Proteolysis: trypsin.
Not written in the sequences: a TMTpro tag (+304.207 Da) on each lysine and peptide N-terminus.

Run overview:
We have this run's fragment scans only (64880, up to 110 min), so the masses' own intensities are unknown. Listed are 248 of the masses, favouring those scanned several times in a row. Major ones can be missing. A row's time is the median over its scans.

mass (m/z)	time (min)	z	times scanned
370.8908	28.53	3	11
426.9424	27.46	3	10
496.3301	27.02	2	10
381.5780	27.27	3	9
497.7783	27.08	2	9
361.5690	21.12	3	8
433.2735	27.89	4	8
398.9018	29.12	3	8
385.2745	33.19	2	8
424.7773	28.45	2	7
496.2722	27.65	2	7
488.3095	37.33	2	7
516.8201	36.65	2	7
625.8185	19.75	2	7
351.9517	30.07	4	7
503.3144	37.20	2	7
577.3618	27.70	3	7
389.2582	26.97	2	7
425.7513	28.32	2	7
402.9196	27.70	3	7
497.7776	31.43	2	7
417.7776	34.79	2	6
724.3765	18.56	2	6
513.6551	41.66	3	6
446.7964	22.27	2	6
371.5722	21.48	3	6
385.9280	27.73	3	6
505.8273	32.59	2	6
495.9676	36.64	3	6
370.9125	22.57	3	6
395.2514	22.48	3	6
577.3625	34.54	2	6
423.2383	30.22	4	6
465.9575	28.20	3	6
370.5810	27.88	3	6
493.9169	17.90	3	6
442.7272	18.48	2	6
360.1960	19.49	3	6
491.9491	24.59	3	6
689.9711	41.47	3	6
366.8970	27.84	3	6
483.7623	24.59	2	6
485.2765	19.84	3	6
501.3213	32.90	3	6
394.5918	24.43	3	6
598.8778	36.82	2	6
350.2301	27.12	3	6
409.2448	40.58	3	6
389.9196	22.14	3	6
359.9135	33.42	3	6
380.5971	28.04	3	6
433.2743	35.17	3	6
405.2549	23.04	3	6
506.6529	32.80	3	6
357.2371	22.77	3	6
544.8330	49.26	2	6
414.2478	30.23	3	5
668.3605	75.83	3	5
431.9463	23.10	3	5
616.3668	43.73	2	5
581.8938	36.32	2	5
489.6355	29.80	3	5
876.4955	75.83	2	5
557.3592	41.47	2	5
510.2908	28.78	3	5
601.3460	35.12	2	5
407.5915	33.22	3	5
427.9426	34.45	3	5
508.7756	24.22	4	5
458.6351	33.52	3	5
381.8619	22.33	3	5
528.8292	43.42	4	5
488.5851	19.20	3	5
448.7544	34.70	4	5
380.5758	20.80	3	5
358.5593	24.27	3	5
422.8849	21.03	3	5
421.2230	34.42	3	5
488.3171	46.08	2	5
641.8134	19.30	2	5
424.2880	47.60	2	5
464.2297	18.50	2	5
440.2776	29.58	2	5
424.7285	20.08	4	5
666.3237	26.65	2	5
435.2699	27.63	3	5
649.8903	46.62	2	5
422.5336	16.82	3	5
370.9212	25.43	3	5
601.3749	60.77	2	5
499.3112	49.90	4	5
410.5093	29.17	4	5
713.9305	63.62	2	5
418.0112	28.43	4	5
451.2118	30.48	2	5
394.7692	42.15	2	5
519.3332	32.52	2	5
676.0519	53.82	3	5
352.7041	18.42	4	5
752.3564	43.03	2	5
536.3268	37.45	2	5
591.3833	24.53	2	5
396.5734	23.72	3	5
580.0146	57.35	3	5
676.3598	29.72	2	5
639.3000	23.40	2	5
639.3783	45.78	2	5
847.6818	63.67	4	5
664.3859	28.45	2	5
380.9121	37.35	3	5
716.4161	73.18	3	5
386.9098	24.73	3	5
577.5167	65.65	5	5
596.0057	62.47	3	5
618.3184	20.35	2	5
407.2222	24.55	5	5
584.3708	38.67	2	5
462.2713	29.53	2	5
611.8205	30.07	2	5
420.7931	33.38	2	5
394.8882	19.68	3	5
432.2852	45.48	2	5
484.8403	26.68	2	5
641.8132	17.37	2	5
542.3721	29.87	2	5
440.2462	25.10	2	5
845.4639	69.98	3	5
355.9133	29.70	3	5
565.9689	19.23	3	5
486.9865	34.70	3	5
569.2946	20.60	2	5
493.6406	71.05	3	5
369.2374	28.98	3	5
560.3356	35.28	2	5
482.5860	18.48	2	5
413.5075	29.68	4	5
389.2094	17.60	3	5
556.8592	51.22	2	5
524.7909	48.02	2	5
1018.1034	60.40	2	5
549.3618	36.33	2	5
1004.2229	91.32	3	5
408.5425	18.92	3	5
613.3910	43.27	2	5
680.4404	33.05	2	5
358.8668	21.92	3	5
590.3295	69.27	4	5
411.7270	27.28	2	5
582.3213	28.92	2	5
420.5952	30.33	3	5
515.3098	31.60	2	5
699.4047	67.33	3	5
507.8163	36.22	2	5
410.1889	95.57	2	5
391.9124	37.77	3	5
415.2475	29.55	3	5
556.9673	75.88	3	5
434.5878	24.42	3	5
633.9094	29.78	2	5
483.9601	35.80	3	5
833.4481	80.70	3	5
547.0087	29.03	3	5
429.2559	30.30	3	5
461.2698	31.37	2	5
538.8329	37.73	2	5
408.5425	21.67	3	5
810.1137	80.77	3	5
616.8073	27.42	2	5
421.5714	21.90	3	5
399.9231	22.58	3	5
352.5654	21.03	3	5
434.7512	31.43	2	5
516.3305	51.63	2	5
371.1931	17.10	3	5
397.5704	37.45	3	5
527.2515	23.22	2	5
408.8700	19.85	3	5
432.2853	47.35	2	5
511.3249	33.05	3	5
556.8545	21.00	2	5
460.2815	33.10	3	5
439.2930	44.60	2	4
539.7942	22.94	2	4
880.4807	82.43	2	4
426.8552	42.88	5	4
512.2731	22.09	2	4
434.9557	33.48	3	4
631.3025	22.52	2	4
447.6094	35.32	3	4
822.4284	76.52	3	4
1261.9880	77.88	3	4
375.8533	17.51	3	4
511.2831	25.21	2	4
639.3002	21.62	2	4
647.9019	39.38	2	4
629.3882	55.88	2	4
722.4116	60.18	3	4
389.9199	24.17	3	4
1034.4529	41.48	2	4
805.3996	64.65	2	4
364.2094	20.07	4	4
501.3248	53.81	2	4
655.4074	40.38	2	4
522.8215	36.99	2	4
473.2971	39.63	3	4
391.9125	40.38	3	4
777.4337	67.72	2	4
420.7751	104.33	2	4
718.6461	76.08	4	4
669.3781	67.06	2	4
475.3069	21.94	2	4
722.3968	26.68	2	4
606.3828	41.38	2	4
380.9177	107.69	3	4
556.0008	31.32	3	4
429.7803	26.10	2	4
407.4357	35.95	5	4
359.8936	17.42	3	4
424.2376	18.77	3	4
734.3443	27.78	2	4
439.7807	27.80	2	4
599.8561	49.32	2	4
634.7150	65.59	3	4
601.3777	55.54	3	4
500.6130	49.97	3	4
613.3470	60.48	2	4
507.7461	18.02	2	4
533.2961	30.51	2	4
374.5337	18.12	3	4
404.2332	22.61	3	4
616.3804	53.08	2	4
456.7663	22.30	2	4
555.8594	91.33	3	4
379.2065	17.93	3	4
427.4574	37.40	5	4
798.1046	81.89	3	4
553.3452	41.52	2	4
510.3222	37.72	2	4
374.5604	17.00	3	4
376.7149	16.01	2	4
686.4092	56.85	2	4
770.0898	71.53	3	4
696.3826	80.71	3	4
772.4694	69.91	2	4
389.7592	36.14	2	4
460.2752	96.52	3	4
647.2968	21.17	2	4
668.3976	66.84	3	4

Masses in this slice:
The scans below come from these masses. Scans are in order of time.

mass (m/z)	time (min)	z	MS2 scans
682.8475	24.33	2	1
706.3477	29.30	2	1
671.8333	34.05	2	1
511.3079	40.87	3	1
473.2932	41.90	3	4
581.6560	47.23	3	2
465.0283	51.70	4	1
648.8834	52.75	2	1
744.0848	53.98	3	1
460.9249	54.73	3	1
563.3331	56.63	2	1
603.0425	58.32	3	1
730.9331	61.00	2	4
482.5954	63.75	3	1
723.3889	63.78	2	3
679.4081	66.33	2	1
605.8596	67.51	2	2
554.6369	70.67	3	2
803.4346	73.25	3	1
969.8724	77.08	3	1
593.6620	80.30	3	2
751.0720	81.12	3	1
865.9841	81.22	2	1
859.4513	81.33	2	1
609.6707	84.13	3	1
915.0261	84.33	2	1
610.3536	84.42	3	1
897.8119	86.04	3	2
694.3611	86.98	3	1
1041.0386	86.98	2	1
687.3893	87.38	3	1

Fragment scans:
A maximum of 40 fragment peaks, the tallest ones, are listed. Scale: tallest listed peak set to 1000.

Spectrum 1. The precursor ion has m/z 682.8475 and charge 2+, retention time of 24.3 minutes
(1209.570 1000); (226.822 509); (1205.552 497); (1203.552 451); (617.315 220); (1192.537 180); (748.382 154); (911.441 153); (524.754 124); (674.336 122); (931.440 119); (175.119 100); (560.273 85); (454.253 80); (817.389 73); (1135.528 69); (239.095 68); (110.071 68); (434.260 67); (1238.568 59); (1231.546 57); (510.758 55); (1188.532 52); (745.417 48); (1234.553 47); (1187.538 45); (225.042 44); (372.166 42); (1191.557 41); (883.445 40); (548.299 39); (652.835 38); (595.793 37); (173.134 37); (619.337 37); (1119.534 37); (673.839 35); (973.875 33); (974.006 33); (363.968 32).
Matched peaks: y1 +R at 175.119; y4 +HAA at 454.253; y5 +Y at 617.315; y7 +AE at 817.389; y8 +N at 931.440; b1 +E at 434.260; b2 +N at 548.299; b3 +A at 619.337; b4 +E at 748.382; b5 +Y at 911.441; b6^2 +H at 524.754; b7 +A at 1119.534; b7^2 at 560.273; b8^2 +A at 595.793; a5 at 883.445; parent-18^2 at 673.839; parent-17^2 at 674.336; int. YHA at 372.166; imm H at 110.071
What it could be:
- ENAEYHAAR (prob. 0.99)

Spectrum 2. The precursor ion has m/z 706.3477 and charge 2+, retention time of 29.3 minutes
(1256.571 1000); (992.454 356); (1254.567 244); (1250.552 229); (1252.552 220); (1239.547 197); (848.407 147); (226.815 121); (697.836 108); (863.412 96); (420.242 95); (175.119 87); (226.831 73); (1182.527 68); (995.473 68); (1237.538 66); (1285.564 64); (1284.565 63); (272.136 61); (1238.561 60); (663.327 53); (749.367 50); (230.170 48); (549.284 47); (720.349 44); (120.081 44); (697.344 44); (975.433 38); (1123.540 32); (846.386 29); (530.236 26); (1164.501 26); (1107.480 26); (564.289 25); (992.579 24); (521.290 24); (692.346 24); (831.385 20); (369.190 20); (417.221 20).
Matched peaks: y1 +R at 175.119; y3 +QN at 417.221; y4 +F at 564.289; y5 +Q at 692.346; y6 +G at 749.367; y7 +N at 863.412; y8 +E at 992.454; b1 +D at 420.242; b2 +E at 549.284; b3 +N at 663.327; b4 +G at 720.349; b5 +Q at 848.407; b6 +F at 995.473; b7 +Q at 1123.540; y2-17 at 272.136; y7-17 at 846.386; y8-17 at 975.433; b5-17 at 831.385; a2 at 521.290; parent-18^2 at 697.344; parent-17^2 at 697.836; imm F at 120.081
What it could be:
- DENGQFQNR (prob. 0.99)

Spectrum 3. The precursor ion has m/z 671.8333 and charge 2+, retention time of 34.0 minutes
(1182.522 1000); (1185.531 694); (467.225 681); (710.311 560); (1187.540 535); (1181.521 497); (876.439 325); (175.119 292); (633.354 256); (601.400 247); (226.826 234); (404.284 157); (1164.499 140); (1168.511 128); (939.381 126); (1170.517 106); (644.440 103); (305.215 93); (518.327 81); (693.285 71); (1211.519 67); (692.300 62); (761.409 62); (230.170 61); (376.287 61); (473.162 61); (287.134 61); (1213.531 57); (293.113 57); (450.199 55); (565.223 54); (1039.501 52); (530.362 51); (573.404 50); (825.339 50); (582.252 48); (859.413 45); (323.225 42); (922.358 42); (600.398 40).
Matched peaks: y1 +R at 175.119; y3 +YE at 467.225; y4 +D at 582.252; y5 +Q at 710.311; y6 +D at 825.339; y7 +N at 939.381; b1 +V at 404.284; b2 +N at 518.327; b3 +D at 633.354; b4 +Q at 761.409; b5 +D at 876.439; b6 +Y at 1039.501; y2-17 at 287.134; y3-17 at 450.199; y4-17 at 565.223; y5-18 at 692.300; y5-17 at 693.285; y7-17 at 922.358; b5-17 at 859.413; a1 at 376.287; int. YE at 293.113; int. NDQD at 473.162; tag ion at 305.215
What it could be:
- VNDQDYER (prob. 0.99)

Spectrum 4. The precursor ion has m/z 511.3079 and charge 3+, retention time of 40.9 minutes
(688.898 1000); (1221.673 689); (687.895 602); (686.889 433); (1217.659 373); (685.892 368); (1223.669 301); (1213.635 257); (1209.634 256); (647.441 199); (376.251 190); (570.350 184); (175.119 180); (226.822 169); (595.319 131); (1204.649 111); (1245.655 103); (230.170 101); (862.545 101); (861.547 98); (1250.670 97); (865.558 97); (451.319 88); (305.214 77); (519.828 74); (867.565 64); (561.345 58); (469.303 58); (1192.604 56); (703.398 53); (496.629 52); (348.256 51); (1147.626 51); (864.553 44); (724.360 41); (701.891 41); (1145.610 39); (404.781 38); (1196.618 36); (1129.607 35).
Matched peaks: y1 +R at 175.119; y5 at 595.319; y6 +E at 724.360; b1 +A at 376.251; b2^2 +K at 404.781; b3^2 +E at 469.303; b4^2 +T at 519.828; b5^2 +T at 570.350; b5-18^2 at 561.345; a1 at 348.256; tag ion at 305.214
What it could be:
- AKETTFAR (prob. 0.90)

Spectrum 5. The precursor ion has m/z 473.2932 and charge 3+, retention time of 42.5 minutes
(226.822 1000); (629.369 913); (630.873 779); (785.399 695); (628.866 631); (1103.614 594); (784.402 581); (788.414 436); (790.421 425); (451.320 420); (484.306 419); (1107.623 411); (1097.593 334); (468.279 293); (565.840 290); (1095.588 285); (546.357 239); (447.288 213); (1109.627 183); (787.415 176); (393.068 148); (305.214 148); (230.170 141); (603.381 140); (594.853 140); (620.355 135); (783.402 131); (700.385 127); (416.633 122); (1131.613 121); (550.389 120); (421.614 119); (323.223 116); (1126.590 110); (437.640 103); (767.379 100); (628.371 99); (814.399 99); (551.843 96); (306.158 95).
Matched peaks: none
What it could be: not identified

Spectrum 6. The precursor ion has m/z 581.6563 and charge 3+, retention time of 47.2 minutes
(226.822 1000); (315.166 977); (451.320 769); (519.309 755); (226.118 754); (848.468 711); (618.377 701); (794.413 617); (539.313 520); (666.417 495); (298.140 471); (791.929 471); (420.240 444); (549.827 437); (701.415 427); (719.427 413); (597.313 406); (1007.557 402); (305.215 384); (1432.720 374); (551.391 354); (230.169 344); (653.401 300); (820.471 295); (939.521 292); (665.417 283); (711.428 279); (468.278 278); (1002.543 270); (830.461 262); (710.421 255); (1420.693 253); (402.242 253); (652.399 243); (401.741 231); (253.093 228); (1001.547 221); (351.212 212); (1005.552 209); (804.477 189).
Matched peaks: y1 +K at 451.320; y3 +SY at 701.415; y3^2 at 351.212; b1 +D at 420.240; b2 +V at 519.309; tag ion at 305.215
What it could be:
- DVIHGDTSYK (prob. 0.55)

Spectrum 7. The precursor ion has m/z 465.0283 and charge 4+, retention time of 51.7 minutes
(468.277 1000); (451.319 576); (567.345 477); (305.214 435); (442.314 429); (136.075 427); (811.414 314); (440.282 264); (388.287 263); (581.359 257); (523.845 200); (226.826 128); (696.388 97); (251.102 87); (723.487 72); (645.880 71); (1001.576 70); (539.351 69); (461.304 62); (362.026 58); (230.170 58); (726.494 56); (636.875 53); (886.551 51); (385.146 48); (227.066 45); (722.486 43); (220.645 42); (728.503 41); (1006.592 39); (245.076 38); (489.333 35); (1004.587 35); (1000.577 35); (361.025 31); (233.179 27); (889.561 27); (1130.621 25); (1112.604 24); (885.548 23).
Matched peaks: y1 +K at 451.319; y2^2 +K at 442.314; y3^2 +Y at 523.845; y4^2 +D at 581.359; y5^2 +E at 645.880; b1 +Y at 468.277; b2 +V at 567.345; b3 +E at 696.388; b4 +D at 811.414; y5-18^2 at 636.875; a1 at 440.282; a2 at 539.351; int. ED-18 at 227.066; int. ED at 245.076; imm Y at 136.075; tag ion at 305.214
What it could be:
- YVEDYKK (prob. 0.99)

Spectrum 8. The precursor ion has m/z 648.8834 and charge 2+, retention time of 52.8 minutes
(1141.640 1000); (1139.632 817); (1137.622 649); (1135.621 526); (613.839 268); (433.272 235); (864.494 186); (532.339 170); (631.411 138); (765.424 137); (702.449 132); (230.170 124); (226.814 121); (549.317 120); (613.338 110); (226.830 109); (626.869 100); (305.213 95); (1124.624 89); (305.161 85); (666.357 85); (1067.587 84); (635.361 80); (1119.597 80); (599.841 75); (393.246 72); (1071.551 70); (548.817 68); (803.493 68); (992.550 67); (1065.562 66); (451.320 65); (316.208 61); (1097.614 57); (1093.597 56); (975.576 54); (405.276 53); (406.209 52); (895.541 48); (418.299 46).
Matched peaks: y6 at 666.357; y7 +V at 765.424; y8 +V at 864.494; b1 +Q at 433.272; b2 +V at 532.339; b3 +V at 631.411; b4 +A at 702.449; b5 +T at 803.493; b7 +AT at 975.576; y2-17 at 305.161; y3-17 at 406.209; a1 at 405.276; tag ion at 305.213
What it could be:
- QVVATATFR (prob. 0.99)

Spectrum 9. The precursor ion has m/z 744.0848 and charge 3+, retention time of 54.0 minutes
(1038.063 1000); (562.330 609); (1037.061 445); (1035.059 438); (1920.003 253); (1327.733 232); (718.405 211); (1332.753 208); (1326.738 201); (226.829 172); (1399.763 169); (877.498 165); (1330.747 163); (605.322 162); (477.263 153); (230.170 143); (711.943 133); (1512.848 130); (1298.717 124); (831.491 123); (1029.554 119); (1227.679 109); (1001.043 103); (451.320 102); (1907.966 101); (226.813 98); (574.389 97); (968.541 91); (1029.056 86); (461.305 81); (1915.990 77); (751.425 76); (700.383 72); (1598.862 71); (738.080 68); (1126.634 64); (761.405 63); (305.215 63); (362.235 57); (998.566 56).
Matched peaks: y6 at 998.566; y7 +Q at 1126.634; y8 +T at 1227.679; y9 +A at 1298.717; y10 +T at 1399.763; y10^2 at 700.383; y11 +L at 1512.848; y14^2 +GAI at 877.498; b1 +G at 362.235; b2 +D at 477.263; b4 +GA at 605.322; b5 +I at 718.405; b6 +L at 831.491; parent-18^3 at 738.080; tag ion at 305.215
What it could be:
- GDGAILTATQNGYGKR (prob. 0.99)

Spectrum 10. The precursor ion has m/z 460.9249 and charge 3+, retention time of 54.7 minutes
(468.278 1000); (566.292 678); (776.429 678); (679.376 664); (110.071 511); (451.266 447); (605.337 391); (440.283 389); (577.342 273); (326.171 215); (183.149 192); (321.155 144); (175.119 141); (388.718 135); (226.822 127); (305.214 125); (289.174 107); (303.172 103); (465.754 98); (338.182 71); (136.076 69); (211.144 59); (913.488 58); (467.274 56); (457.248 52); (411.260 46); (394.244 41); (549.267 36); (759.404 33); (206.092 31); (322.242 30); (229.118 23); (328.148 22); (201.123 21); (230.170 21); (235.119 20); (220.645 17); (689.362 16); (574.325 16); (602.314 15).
Matched peaks: y1 +R at 175.119; y2 +Y at 338.182; y3 +I at 451.266; y4 +D at 566.292; y5 +L at 679.376; y6 +P at 776.429; y6^2 at 388.718; y7 +H at 913.488; y7^2 at 457.248; b1 +Y at 468.278; b2 +H at 605.337; b2^2 at 303.172; b5^2 +PLD at 465.754; y2-17 at 321.155; y4-17 at 549.267; y6-17 at 759.404; a1 at 440.283; a2 at 577.342; int. PL-28 at 183.149; int. LD-28 at 201.123; int. PL at 211.144; int. LD at 229.118; int. HP at 235.119; int. PLD at 326.171; int. PLDIY at 602.314; imm H at 110.071; imm Y at 136.076; tag ion at 305.214
What it could be:
- YHPLDIYR (prob. 0.99)

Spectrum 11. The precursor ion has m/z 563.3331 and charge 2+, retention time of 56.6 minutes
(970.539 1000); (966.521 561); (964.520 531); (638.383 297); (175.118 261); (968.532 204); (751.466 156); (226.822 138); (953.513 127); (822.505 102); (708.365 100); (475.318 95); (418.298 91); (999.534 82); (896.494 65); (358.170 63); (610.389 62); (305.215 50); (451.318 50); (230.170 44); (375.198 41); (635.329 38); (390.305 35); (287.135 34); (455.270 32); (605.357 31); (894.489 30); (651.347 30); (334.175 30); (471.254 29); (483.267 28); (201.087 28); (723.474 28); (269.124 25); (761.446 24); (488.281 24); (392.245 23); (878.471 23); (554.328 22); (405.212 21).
Matched peaks: y1 +R at 175.118; y3 +AE at 375.198; y4 +I at 488.281; y5 +Y at 651.347; y6 +G at 708.365; b1 +L at 418.298; b2 +G at 475.318; b3 +Y at 638.383; b4 +I at 751.466; b5 +A at 822.505; y2-17 at 287.135; y3-17 at 358.170; y4-17 at 471.254; a1 at 390.305; a3 at 610.389; a4 at 723.474; parent-18^2 at 554.328; int. GYI at 334.175; int. GYIA at 405.212; tag ion at 305.215
What it could be:
- LGYIAER (prob. 0.99)

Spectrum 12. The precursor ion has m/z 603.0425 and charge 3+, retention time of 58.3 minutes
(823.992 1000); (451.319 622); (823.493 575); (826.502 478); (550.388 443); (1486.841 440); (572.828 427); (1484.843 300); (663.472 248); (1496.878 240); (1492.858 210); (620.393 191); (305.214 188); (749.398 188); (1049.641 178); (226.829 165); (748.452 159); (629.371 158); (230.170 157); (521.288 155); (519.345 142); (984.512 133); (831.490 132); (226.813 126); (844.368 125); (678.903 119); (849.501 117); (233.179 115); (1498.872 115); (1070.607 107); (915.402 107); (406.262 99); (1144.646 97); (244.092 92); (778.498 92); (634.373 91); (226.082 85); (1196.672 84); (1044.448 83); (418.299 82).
Matched peaks: y1 +K at 451.319; y2 +V at 550.388; y3 +L at 663.472; y4 +D at 778.498; y6 +YE at 1070.607; b4 at 1144.646; b4^2 at 572.828; b5^2 +L at 629.371; b6^2 +V at 678.903; tag ion at 305.214
What it could be:
- KYEDLVK (prob. 0.99)

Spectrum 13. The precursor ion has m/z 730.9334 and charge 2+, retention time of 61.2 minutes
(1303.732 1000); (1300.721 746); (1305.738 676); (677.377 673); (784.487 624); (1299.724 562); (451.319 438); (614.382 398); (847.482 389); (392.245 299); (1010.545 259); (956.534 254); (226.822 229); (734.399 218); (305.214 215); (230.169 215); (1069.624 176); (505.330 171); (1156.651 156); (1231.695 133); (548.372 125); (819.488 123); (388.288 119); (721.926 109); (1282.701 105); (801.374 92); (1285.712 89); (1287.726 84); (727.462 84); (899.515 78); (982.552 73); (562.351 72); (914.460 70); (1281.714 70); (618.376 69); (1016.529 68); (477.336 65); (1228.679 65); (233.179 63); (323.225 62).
Matched peaks: y1 +K at 451.319; y2 +Y at 614.382; y3 +L at 727.462; y4 +G at 784.487; y5 +D at 899.515; y6 +G at 956.534; y7 +L at 1069.624; b1 +S at 392.245; b2 +L at 505.330; b3 +G at 562.351; b4 +D at 677.377; b5 +G at 734.399; b6 +L at 847.482; b7 +Y at 1010.545; a2 at 477.336; a6 at 819.488; a7 at 982.552; parent-18^2 at 721.926; tag ion at 305.214
What it could be:
- SLGDGLYK (prob. 0.99)

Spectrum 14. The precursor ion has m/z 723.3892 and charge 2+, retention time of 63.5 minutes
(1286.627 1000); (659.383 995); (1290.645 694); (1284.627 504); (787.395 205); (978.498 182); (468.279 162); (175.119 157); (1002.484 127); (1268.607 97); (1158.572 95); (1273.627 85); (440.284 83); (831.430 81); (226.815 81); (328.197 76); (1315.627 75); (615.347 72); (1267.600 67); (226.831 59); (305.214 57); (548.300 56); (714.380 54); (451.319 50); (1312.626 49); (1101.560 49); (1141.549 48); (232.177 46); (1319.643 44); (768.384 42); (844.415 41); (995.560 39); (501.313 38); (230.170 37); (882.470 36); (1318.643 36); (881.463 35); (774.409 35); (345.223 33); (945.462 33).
Matched peaks: y1 +R at 175.119; y3 +GL at 345.223; y5 +GV at 501.313; y7 +GT at 659.383; y8 +D at 774.409; y9 +G at 831.430; y10 +F at 978.498; b1 +Y at 468.279; b2 +F at 615.347; b4 +GD at 787.395; b5 +G at 844.415; b6 +T at 945.462; b7 +G at 1002.484; b8 +V at 1101.560; b9 +G at 1158.572; y3-17 at 328.197; a1 at 440.284; parent-18^2 at 714.380; tag ion at 305.214
What it could be:
- YFGDGTGVGLR (prob. 0.99)

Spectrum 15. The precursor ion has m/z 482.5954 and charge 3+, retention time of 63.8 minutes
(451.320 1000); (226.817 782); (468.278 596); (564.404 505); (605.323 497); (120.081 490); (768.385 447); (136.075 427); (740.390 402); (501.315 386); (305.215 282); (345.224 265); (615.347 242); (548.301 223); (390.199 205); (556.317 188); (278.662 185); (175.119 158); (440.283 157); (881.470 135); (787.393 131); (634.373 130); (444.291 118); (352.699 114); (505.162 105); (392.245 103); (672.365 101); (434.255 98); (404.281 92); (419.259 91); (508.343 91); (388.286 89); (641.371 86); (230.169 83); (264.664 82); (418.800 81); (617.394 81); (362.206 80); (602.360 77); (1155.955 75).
The same neutral mass as scan 14, at another charge and at about the same time. Shared peaks include that scan's b1, b2, b4, y1, y3 and y5.
Matched peaks: y1 +R at 175.119; y3 +GL at 345.224; y4 +V at 444.291; y5 +G at 501.315; y6 +T at 602.360; b1 +Y at 468.278; b2 +F at 615.347; b3 +G at 672.365; b4 +D at 787.393; y7-18 at 641.371; a1 at 440.283; imm F at 120.081; imm Y at 136.075; tag ion at 305.215
What it could be:
- YFGDGTGVGLR (prob. 0.99)

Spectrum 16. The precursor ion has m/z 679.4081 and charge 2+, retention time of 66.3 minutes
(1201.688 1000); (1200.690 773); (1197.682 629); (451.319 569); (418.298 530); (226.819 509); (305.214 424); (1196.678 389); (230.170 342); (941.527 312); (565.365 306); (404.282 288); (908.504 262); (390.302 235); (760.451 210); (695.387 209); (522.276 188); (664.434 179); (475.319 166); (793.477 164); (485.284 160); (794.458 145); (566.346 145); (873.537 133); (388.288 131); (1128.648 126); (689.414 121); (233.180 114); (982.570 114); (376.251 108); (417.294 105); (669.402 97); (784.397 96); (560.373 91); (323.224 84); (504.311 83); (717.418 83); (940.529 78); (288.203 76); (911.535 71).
Matched peaks: y5 at 485.284; y7 +AL at 669.402; y9 +LE at 911.535; y10 +A at 982.570; b1 +A at 376.251; b3 +AL at 560.373; b4 +E at 689.414; b5 +A at 760.451; b6 +L at 873.537; tag ion at 305.214
What it could be:
- AALEALPGVGR (prob. 0.90)

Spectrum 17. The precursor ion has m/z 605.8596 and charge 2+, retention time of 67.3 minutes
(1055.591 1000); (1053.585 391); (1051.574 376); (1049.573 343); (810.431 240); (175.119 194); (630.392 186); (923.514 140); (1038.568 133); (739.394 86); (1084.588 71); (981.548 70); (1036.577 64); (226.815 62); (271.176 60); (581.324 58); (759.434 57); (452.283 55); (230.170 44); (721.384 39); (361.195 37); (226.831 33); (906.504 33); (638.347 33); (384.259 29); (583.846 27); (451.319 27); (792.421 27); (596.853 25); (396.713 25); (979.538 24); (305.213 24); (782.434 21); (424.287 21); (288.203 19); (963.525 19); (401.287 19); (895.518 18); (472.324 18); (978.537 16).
Matched peaks: y1 +R at 175.119; y2 +L at 288.203; y3 +L at 401.287; y4 +A at 472.324; y6 +GT at 630.392; y7 +E at 759.434; b1 +F at 452.283; b2 +E at 581.324; b3 +G at 638.347; b4 +T at 739.394; b5 +A at 810.431; b6 +L at 923.514; y2-17 at 271.176; y3-17 at 384.259; b4-18 at 721.384; b5-18 at 792.421; a1 at 424.287; a5 at 782.434; a6 at 895.518; parent-18^2 at 596.853; tag ion at 305.213
What it could be:
- FEGTALLR (prob. 0.99)

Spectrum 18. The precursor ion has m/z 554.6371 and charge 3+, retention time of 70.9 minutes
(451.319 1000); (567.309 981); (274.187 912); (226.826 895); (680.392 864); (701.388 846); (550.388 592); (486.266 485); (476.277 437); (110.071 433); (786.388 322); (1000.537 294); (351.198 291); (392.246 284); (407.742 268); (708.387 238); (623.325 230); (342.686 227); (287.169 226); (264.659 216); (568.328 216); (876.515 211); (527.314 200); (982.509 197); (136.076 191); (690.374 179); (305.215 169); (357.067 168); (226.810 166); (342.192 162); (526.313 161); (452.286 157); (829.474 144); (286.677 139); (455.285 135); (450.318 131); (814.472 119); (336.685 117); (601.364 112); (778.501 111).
Matched peaks: y2 +VR at 274.187; y4 +PD at 486.266; y5 +H at 623.325; y6 +Y at 786.388; y8 +PV at 982.509; b1 +F at 452.286; b2 +D at 567.309; b3 +I at 680.392; b5 +PV at 876.515; imm H at 110.071; imm Y at 136.076; tag ion at 305.215
What it could be:
- FDIPVYHPDVR (prob. 0.99)
Further peaks fit a co-eluting peptide: NGPQLADLVK (3+), giving y1 at 451.319; b2 at 476.277; y2 at 550.388; b4 at 701.388; y4 at 778.501; b5 at 814.472; b7 at 1000.537

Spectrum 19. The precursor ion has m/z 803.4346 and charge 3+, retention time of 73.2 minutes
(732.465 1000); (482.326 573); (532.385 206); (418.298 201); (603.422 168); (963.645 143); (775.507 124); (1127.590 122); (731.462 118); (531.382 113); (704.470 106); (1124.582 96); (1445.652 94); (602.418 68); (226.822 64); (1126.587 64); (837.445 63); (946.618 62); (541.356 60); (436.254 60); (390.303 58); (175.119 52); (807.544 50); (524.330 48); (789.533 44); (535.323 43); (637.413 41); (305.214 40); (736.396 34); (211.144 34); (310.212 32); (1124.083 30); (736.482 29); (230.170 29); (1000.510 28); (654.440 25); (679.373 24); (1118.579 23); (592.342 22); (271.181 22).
Matched peaks: y1 +R at 175.119; y4 +PIR at 541.356; y4^2 at 271.181; y5 +L at 654.440; y8 +PLV at 963.645; y8^2 at 482.326; b1 +M at 436.254; b2 +V at 535.323; b3 +G at 592.342; b4 +S at 679.373; b5 +G at 736.396; b6 +T at 837.445; b7 +Y at 1000.510; b11 at 1445.652; y4-17 at 524.330; y5-17 at 637.413; y6-17 at 736.482; y8-17 at 946.618; int. PLV at 310.212; tag ion at 305.214
What it could be:
- MVGSGTYNSEDPLVLPIRR (prob. 0.99)

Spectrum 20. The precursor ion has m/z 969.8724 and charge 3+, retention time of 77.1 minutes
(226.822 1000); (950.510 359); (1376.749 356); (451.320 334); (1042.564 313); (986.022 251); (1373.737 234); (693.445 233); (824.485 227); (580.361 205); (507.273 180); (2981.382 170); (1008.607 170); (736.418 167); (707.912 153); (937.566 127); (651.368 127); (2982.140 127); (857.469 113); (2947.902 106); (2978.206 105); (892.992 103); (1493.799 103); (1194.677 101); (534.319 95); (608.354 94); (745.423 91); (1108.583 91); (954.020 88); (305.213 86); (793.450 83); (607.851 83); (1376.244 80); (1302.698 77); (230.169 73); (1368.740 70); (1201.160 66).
Matched peaks: y1 +K at 451.320; y2 +E at 580.361; y3 +L at 693.445; y4 +M at 824.485; y5 +L at 937.566; y6 +A at 1008.607; y8 +AD at 1194.677; y12 at 1493.799; y18^2 at 1201.160; b2 +SD at 507.273; b5^2 +GKA at 534.319; b6^2 +F at 607.851; b7^2 +S at 651.368; b8^2 +I at 707.912; b9^2 +G at 736.418; b11^2 +GG at 793.450; b12^2 +Q at 857.469; b13^2 +A at 892.992; b14^2 +D at 950.510; b15^2 +A at 986.022; b16^2 +L at 1042.564; tag ion at 305.213; b6^2 M+1 at 608.354
What it could be:
- SDGKAFSIGGGQADALMLEK (prob. 0.99)

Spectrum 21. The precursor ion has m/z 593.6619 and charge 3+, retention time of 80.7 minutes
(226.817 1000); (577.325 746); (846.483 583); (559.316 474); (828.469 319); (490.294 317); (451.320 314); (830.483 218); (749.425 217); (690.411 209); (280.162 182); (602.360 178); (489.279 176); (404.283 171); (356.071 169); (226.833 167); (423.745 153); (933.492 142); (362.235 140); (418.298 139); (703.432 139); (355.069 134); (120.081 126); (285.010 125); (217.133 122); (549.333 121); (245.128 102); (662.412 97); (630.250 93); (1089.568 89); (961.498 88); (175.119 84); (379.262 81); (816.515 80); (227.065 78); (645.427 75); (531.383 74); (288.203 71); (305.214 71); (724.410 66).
Matched peaks: none
What it could be: no reliable match

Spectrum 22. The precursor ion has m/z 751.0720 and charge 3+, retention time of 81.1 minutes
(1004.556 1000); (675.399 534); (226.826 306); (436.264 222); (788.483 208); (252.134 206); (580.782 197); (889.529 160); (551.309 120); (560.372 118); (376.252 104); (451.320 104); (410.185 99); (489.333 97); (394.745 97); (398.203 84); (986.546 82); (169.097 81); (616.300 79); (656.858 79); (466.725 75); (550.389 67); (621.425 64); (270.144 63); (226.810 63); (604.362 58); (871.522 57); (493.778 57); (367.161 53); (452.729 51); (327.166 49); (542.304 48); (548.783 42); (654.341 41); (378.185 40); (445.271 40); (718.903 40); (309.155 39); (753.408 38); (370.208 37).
Matched peaks: y1 +K at 451.320; y2 +V at 550.389; y3 +A at 621.425; b4^2 at 410.185; b5^2 +L at 466.725; b7^2 +ID at 580.782; b8^2 +A at 616.300
What it could be:
- MH[Oxidation]DDLIDAVNWAVK (prob. 0.40)
- M[Oxidation]HDDLIDAVNWAVK (prob. 0.35)

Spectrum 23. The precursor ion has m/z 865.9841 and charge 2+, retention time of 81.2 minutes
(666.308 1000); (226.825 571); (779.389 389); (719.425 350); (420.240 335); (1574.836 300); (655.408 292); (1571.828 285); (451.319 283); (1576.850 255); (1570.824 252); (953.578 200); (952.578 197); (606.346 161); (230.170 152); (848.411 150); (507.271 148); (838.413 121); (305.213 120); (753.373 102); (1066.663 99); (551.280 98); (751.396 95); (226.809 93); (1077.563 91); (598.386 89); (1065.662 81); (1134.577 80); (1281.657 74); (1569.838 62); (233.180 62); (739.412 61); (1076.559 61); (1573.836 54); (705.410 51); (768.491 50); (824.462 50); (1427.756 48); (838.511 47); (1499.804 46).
Matched peaks: y1 +K at 451.319; y2 +F at 598.386; y3 +G at 655.408; y4 +L at 768.491; y6 +SP at 952.578; y7 +I at 1065.662; b1 +D at 420.240; b2 +M at 551.280; b3 +D at 666.308; b4 +I at 779.389; b7 +SPL at 1076.559; b5-18 at 848.411; a4 at 751.396; tag ion at 305.213; y6 M+1 at 953.578; y7 M+1 at 1066.663
What it could be:
- DMDISPLGFK (prob. 0.99)

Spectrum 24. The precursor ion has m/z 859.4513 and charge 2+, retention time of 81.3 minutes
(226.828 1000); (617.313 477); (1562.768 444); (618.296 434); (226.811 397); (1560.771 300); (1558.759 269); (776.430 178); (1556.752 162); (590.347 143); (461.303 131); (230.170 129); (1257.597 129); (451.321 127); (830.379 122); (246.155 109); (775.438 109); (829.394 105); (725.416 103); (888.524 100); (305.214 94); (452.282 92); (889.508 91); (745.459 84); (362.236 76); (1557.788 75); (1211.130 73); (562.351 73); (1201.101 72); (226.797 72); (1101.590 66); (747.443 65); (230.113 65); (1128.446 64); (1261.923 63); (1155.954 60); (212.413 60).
Matched peaks: y2 +AR at 246.155; y5 +WGQ at 617.313; y7 +PD at 829.394; y10 +Q[Deamidated]WI at 1257.597; b1 +G at 362.236; b2 +V at 461.303; b3 +Q[Deamidated] at 590.347; b4 +W at 776.430; b5 +I at 889.508; b7 +PD at 1101.590; a3 at 562.351; tag ion at 305.214
What it could be:
- GVQ[Deamidated]WIPDWGQAR (prob. 0.99)

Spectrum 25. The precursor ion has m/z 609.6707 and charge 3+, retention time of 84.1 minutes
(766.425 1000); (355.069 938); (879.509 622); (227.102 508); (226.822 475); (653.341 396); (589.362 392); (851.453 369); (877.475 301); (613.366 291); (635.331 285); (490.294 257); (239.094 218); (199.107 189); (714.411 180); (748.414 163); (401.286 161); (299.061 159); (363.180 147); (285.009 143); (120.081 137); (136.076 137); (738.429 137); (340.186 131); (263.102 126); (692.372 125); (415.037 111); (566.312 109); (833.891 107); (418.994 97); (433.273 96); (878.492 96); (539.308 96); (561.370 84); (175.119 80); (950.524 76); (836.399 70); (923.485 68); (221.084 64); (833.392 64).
Matched peaks: y1 +R at 175.119; y3 +IL at 401.286; y5 +PD at 613.366; y6 +T at 714.411; y7 +Y at 877.475; b1 +Q at 433.273; b2 +G at 490.294; b3 +V at 589.362; b5 +FD at 851.453; b6 +V at 950.524; a3 at 561.370; imm F at 120.081; imm Y at 136.076
What it could be:
- QGVFDVYTPDILR (prob. 0.99)

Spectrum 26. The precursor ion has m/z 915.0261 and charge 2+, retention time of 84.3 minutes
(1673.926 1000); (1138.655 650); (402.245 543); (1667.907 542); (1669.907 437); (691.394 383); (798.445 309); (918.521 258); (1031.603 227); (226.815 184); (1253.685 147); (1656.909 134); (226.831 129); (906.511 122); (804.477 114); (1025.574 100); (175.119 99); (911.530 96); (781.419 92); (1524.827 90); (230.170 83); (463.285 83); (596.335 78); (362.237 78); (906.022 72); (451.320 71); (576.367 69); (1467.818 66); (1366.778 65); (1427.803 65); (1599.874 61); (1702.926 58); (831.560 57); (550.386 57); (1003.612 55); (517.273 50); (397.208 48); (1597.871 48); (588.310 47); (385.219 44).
Matched peaks: y1 +R at 175.119; y3 +NL at 402.245; y4 +D at 517.273; y5 +A at 588.310; y7 +PL at 798.445; y8 +L at 911.530; y9 +N at 1025.574; y10 +L at 1138.655; y11 +D at 1253.685; y12 +I at 1366.778; y13 +T at 1467.818; b1 +G at 362.237; b2 +T at 463.285; b3 +I at 576.367; b4 +D at 691.394; b5 +L at 804.477; b6 +N at 918.521; b7 +L at 1031.603; b11 at 1427.803; y3-17 at 385.219; y7-17 at 781.419; b12-17 at 1524.827; a7 at 1003.612; parent-18^2 at 906.022; parent-17^2 at 906.511; int. PLAD at 397.208
What it could be:
- GTIDLNLPLADNLR (prob. 0.99)

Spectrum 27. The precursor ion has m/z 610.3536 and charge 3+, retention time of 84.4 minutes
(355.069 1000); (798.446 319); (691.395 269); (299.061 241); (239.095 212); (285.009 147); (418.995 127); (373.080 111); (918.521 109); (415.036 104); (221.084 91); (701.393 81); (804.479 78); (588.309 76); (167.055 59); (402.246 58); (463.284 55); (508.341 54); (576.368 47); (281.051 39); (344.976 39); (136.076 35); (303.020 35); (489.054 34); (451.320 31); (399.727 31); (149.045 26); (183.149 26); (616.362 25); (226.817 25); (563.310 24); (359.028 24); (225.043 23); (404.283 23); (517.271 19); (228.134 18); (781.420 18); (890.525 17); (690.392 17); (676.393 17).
Same neutral mass as scan 26, in a different charge state and at about the same time. The peaks in common include that scan's b3, b4, b5, b6, y3, y4, y5 and y7.
Matched peaks: y3 +NLR at 402.246; y4 +D at 517.271; y5 +A at 588.309; y6 +L at 701.393; y7 +P at 798.446; y7^2 at 399.727; b2 +GT at 463.284; b3 +I at 576.368; b4 +D at 691.395; b5 +L at 804.479; b6 +N at 918.521; y7-17 at 781.420; a6 at 890.525
What it could be:
- GTIDLNLPLADNLR (prob. 0.99)

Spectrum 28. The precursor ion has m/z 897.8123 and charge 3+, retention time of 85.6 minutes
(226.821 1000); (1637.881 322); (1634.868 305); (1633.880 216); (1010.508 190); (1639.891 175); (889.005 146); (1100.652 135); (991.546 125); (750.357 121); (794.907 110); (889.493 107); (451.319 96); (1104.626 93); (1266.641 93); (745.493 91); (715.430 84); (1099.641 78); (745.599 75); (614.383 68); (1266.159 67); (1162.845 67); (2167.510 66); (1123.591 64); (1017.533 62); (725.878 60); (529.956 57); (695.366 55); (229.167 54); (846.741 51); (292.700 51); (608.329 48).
Matched peaks: y1 +K at 451.319; y2 +Y at 614.383; y3 +T at 715.430; y5 +FE at 991.546; y6 +L at 1104.626; b4 at 750.357; b6 +FL at 1010.508; b7 +L at 1123.591; y12-18^2 at 889.005; y12-17^2 at 889.493
What it could be:
- DNTDFLLQQAHLFETYK (prob. 0.99)

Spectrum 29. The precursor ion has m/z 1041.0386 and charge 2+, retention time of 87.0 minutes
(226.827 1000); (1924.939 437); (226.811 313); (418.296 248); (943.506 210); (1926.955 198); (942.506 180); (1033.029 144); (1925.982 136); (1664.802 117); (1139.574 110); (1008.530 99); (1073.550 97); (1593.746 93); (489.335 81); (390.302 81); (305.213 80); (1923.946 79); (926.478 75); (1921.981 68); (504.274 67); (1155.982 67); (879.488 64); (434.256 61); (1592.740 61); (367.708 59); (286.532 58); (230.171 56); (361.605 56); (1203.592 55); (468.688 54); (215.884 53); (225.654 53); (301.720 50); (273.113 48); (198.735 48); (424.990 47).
Matched peaks: y4 at 504.274; y8 at 942.506; y9 +M at 1073.550; y13 at 1592.740; b1 +L at 418.296; b2 +A at 489.335; b5 +FNQ[Deamidated] at 879.488; b6 +E at 1008.530; b7 +M at 1139.574; a1 at 390.302; tag ion at 305.213; y8 M+1 at 943.506; y13 M+1 at 1593.746
What it could be:
- LAFNQ[Deamidated]EMPPLMSIER (prob. 0.70)
- LAFN[Deamidated]QEMPPLMSIER (prob. 0.25)

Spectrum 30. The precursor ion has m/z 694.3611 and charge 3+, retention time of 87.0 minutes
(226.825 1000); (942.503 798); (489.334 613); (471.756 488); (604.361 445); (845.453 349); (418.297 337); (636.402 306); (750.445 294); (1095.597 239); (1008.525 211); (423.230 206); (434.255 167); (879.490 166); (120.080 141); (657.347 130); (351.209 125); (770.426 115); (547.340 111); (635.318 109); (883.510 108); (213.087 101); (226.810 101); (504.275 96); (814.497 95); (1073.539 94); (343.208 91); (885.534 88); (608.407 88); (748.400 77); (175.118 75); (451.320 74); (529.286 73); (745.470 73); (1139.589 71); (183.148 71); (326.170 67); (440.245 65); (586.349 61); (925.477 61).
Matched peaks: y1 +R at 175.118; y4 +SIE at 504.275; y5 +M at 635.318; y6 +L at 748.400; y7 +P at 845.453; y7^2 at 423.230; y8 +P at 942.503; y8^2 at 471.756; y9 +M at 1073.539; b1 +L at 418.297; b2 +A at 489.334; b3 +F at 636.402; b4 +N at 750.445; b5 +Q[Deamidated] at 879.490; b6 +E at 1008.525; y8-17 at 925.477; a3 at 608.407; imm F at 120.080
What it could be:
- LAFNQ[Deamidated]EMPPLMSIER (prob. 0.98)

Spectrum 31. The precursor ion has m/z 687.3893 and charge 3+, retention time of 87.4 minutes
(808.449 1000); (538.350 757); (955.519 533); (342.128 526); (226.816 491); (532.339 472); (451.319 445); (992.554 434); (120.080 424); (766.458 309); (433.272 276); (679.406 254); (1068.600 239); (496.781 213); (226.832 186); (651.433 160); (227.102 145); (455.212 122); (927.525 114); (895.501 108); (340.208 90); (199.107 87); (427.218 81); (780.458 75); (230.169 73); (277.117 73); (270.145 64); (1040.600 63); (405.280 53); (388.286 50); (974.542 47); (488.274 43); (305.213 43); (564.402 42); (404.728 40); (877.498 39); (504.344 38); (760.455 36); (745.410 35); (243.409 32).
Matched peaks: y1 +K at 451.319; y2 +S at 538.350; y3 +L at 651.433; y4 +D at 766.458; y5 +E at 895.501; y6 +P at 992.554; y6^2 at 496.781; b1 +Q at 433.272; b2 +V at 532.339; b3 +F at 679.406; b4 +E at 808.449; b5 +F at 955.519; b6 +L at 1068.600; y5-18 at 877.498; y6-18 at 974.542; a1 at 405.280; a2 at 504.344; a4 at 780.458; a5 at 927.525; a6 at 1040.600; int. PE-28 at 199.107; int. PE at 227.102; int. FE at 277.117; int. PED at 342.128; int. LPED at 455.212; imm F at 120.080; tag ion at 305.213
What it could be:
- QVFEFLPEDLSK (prob. 0.99)

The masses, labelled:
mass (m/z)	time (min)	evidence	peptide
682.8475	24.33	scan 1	ENAEYHAAR
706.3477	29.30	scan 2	DENGQFQNR
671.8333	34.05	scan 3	VNDQDYER
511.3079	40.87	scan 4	AKETTFAR
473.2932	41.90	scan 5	no label
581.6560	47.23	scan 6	DVIHGDTSYK (uncertain)
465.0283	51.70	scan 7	YVEDYKK
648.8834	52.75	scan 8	QVVATATFR
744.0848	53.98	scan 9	GDGAILTATQNGYGKR
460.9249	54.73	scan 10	YHPLDIYR
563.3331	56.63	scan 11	LGYIAER
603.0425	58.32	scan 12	KYEDLVK
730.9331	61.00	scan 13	SLGDGLYK
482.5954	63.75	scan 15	YFGDGTGVGLR
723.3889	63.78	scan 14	YFGDGTGVGLR
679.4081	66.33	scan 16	AALEALPGVGR
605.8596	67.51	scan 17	FEGTALLR
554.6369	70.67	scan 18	FDIPVYHPDVR
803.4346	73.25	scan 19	MVGSGTYNSEDPLVLPIRR
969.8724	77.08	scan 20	SDGKAFSIGGGQADALMLEK
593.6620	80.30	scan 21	no label
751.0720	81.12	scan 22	MH[Oxidation]DDLIDAVNWAVK (only a guess)
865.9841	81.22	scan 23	DMDISPLGFK
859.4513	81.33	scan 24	GVQ[Deamidated]WIPDWGQAR
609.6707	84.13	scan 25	QGVFDVYTPDILR
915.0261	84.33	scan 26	GTIDLNLPLADNLR
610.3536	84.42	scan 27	GTIDLNLPLADNLR
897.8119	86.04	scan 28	DNTDFLLQQAHLFETYK
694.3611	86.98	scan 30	LAFNQ[Deamidated]EMPPLMSIER
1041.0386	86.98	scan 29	LAFNQ[Deamidated]EMPPLMSIER (site uncertain)
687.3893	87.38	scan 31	QVFEFLPEDLSK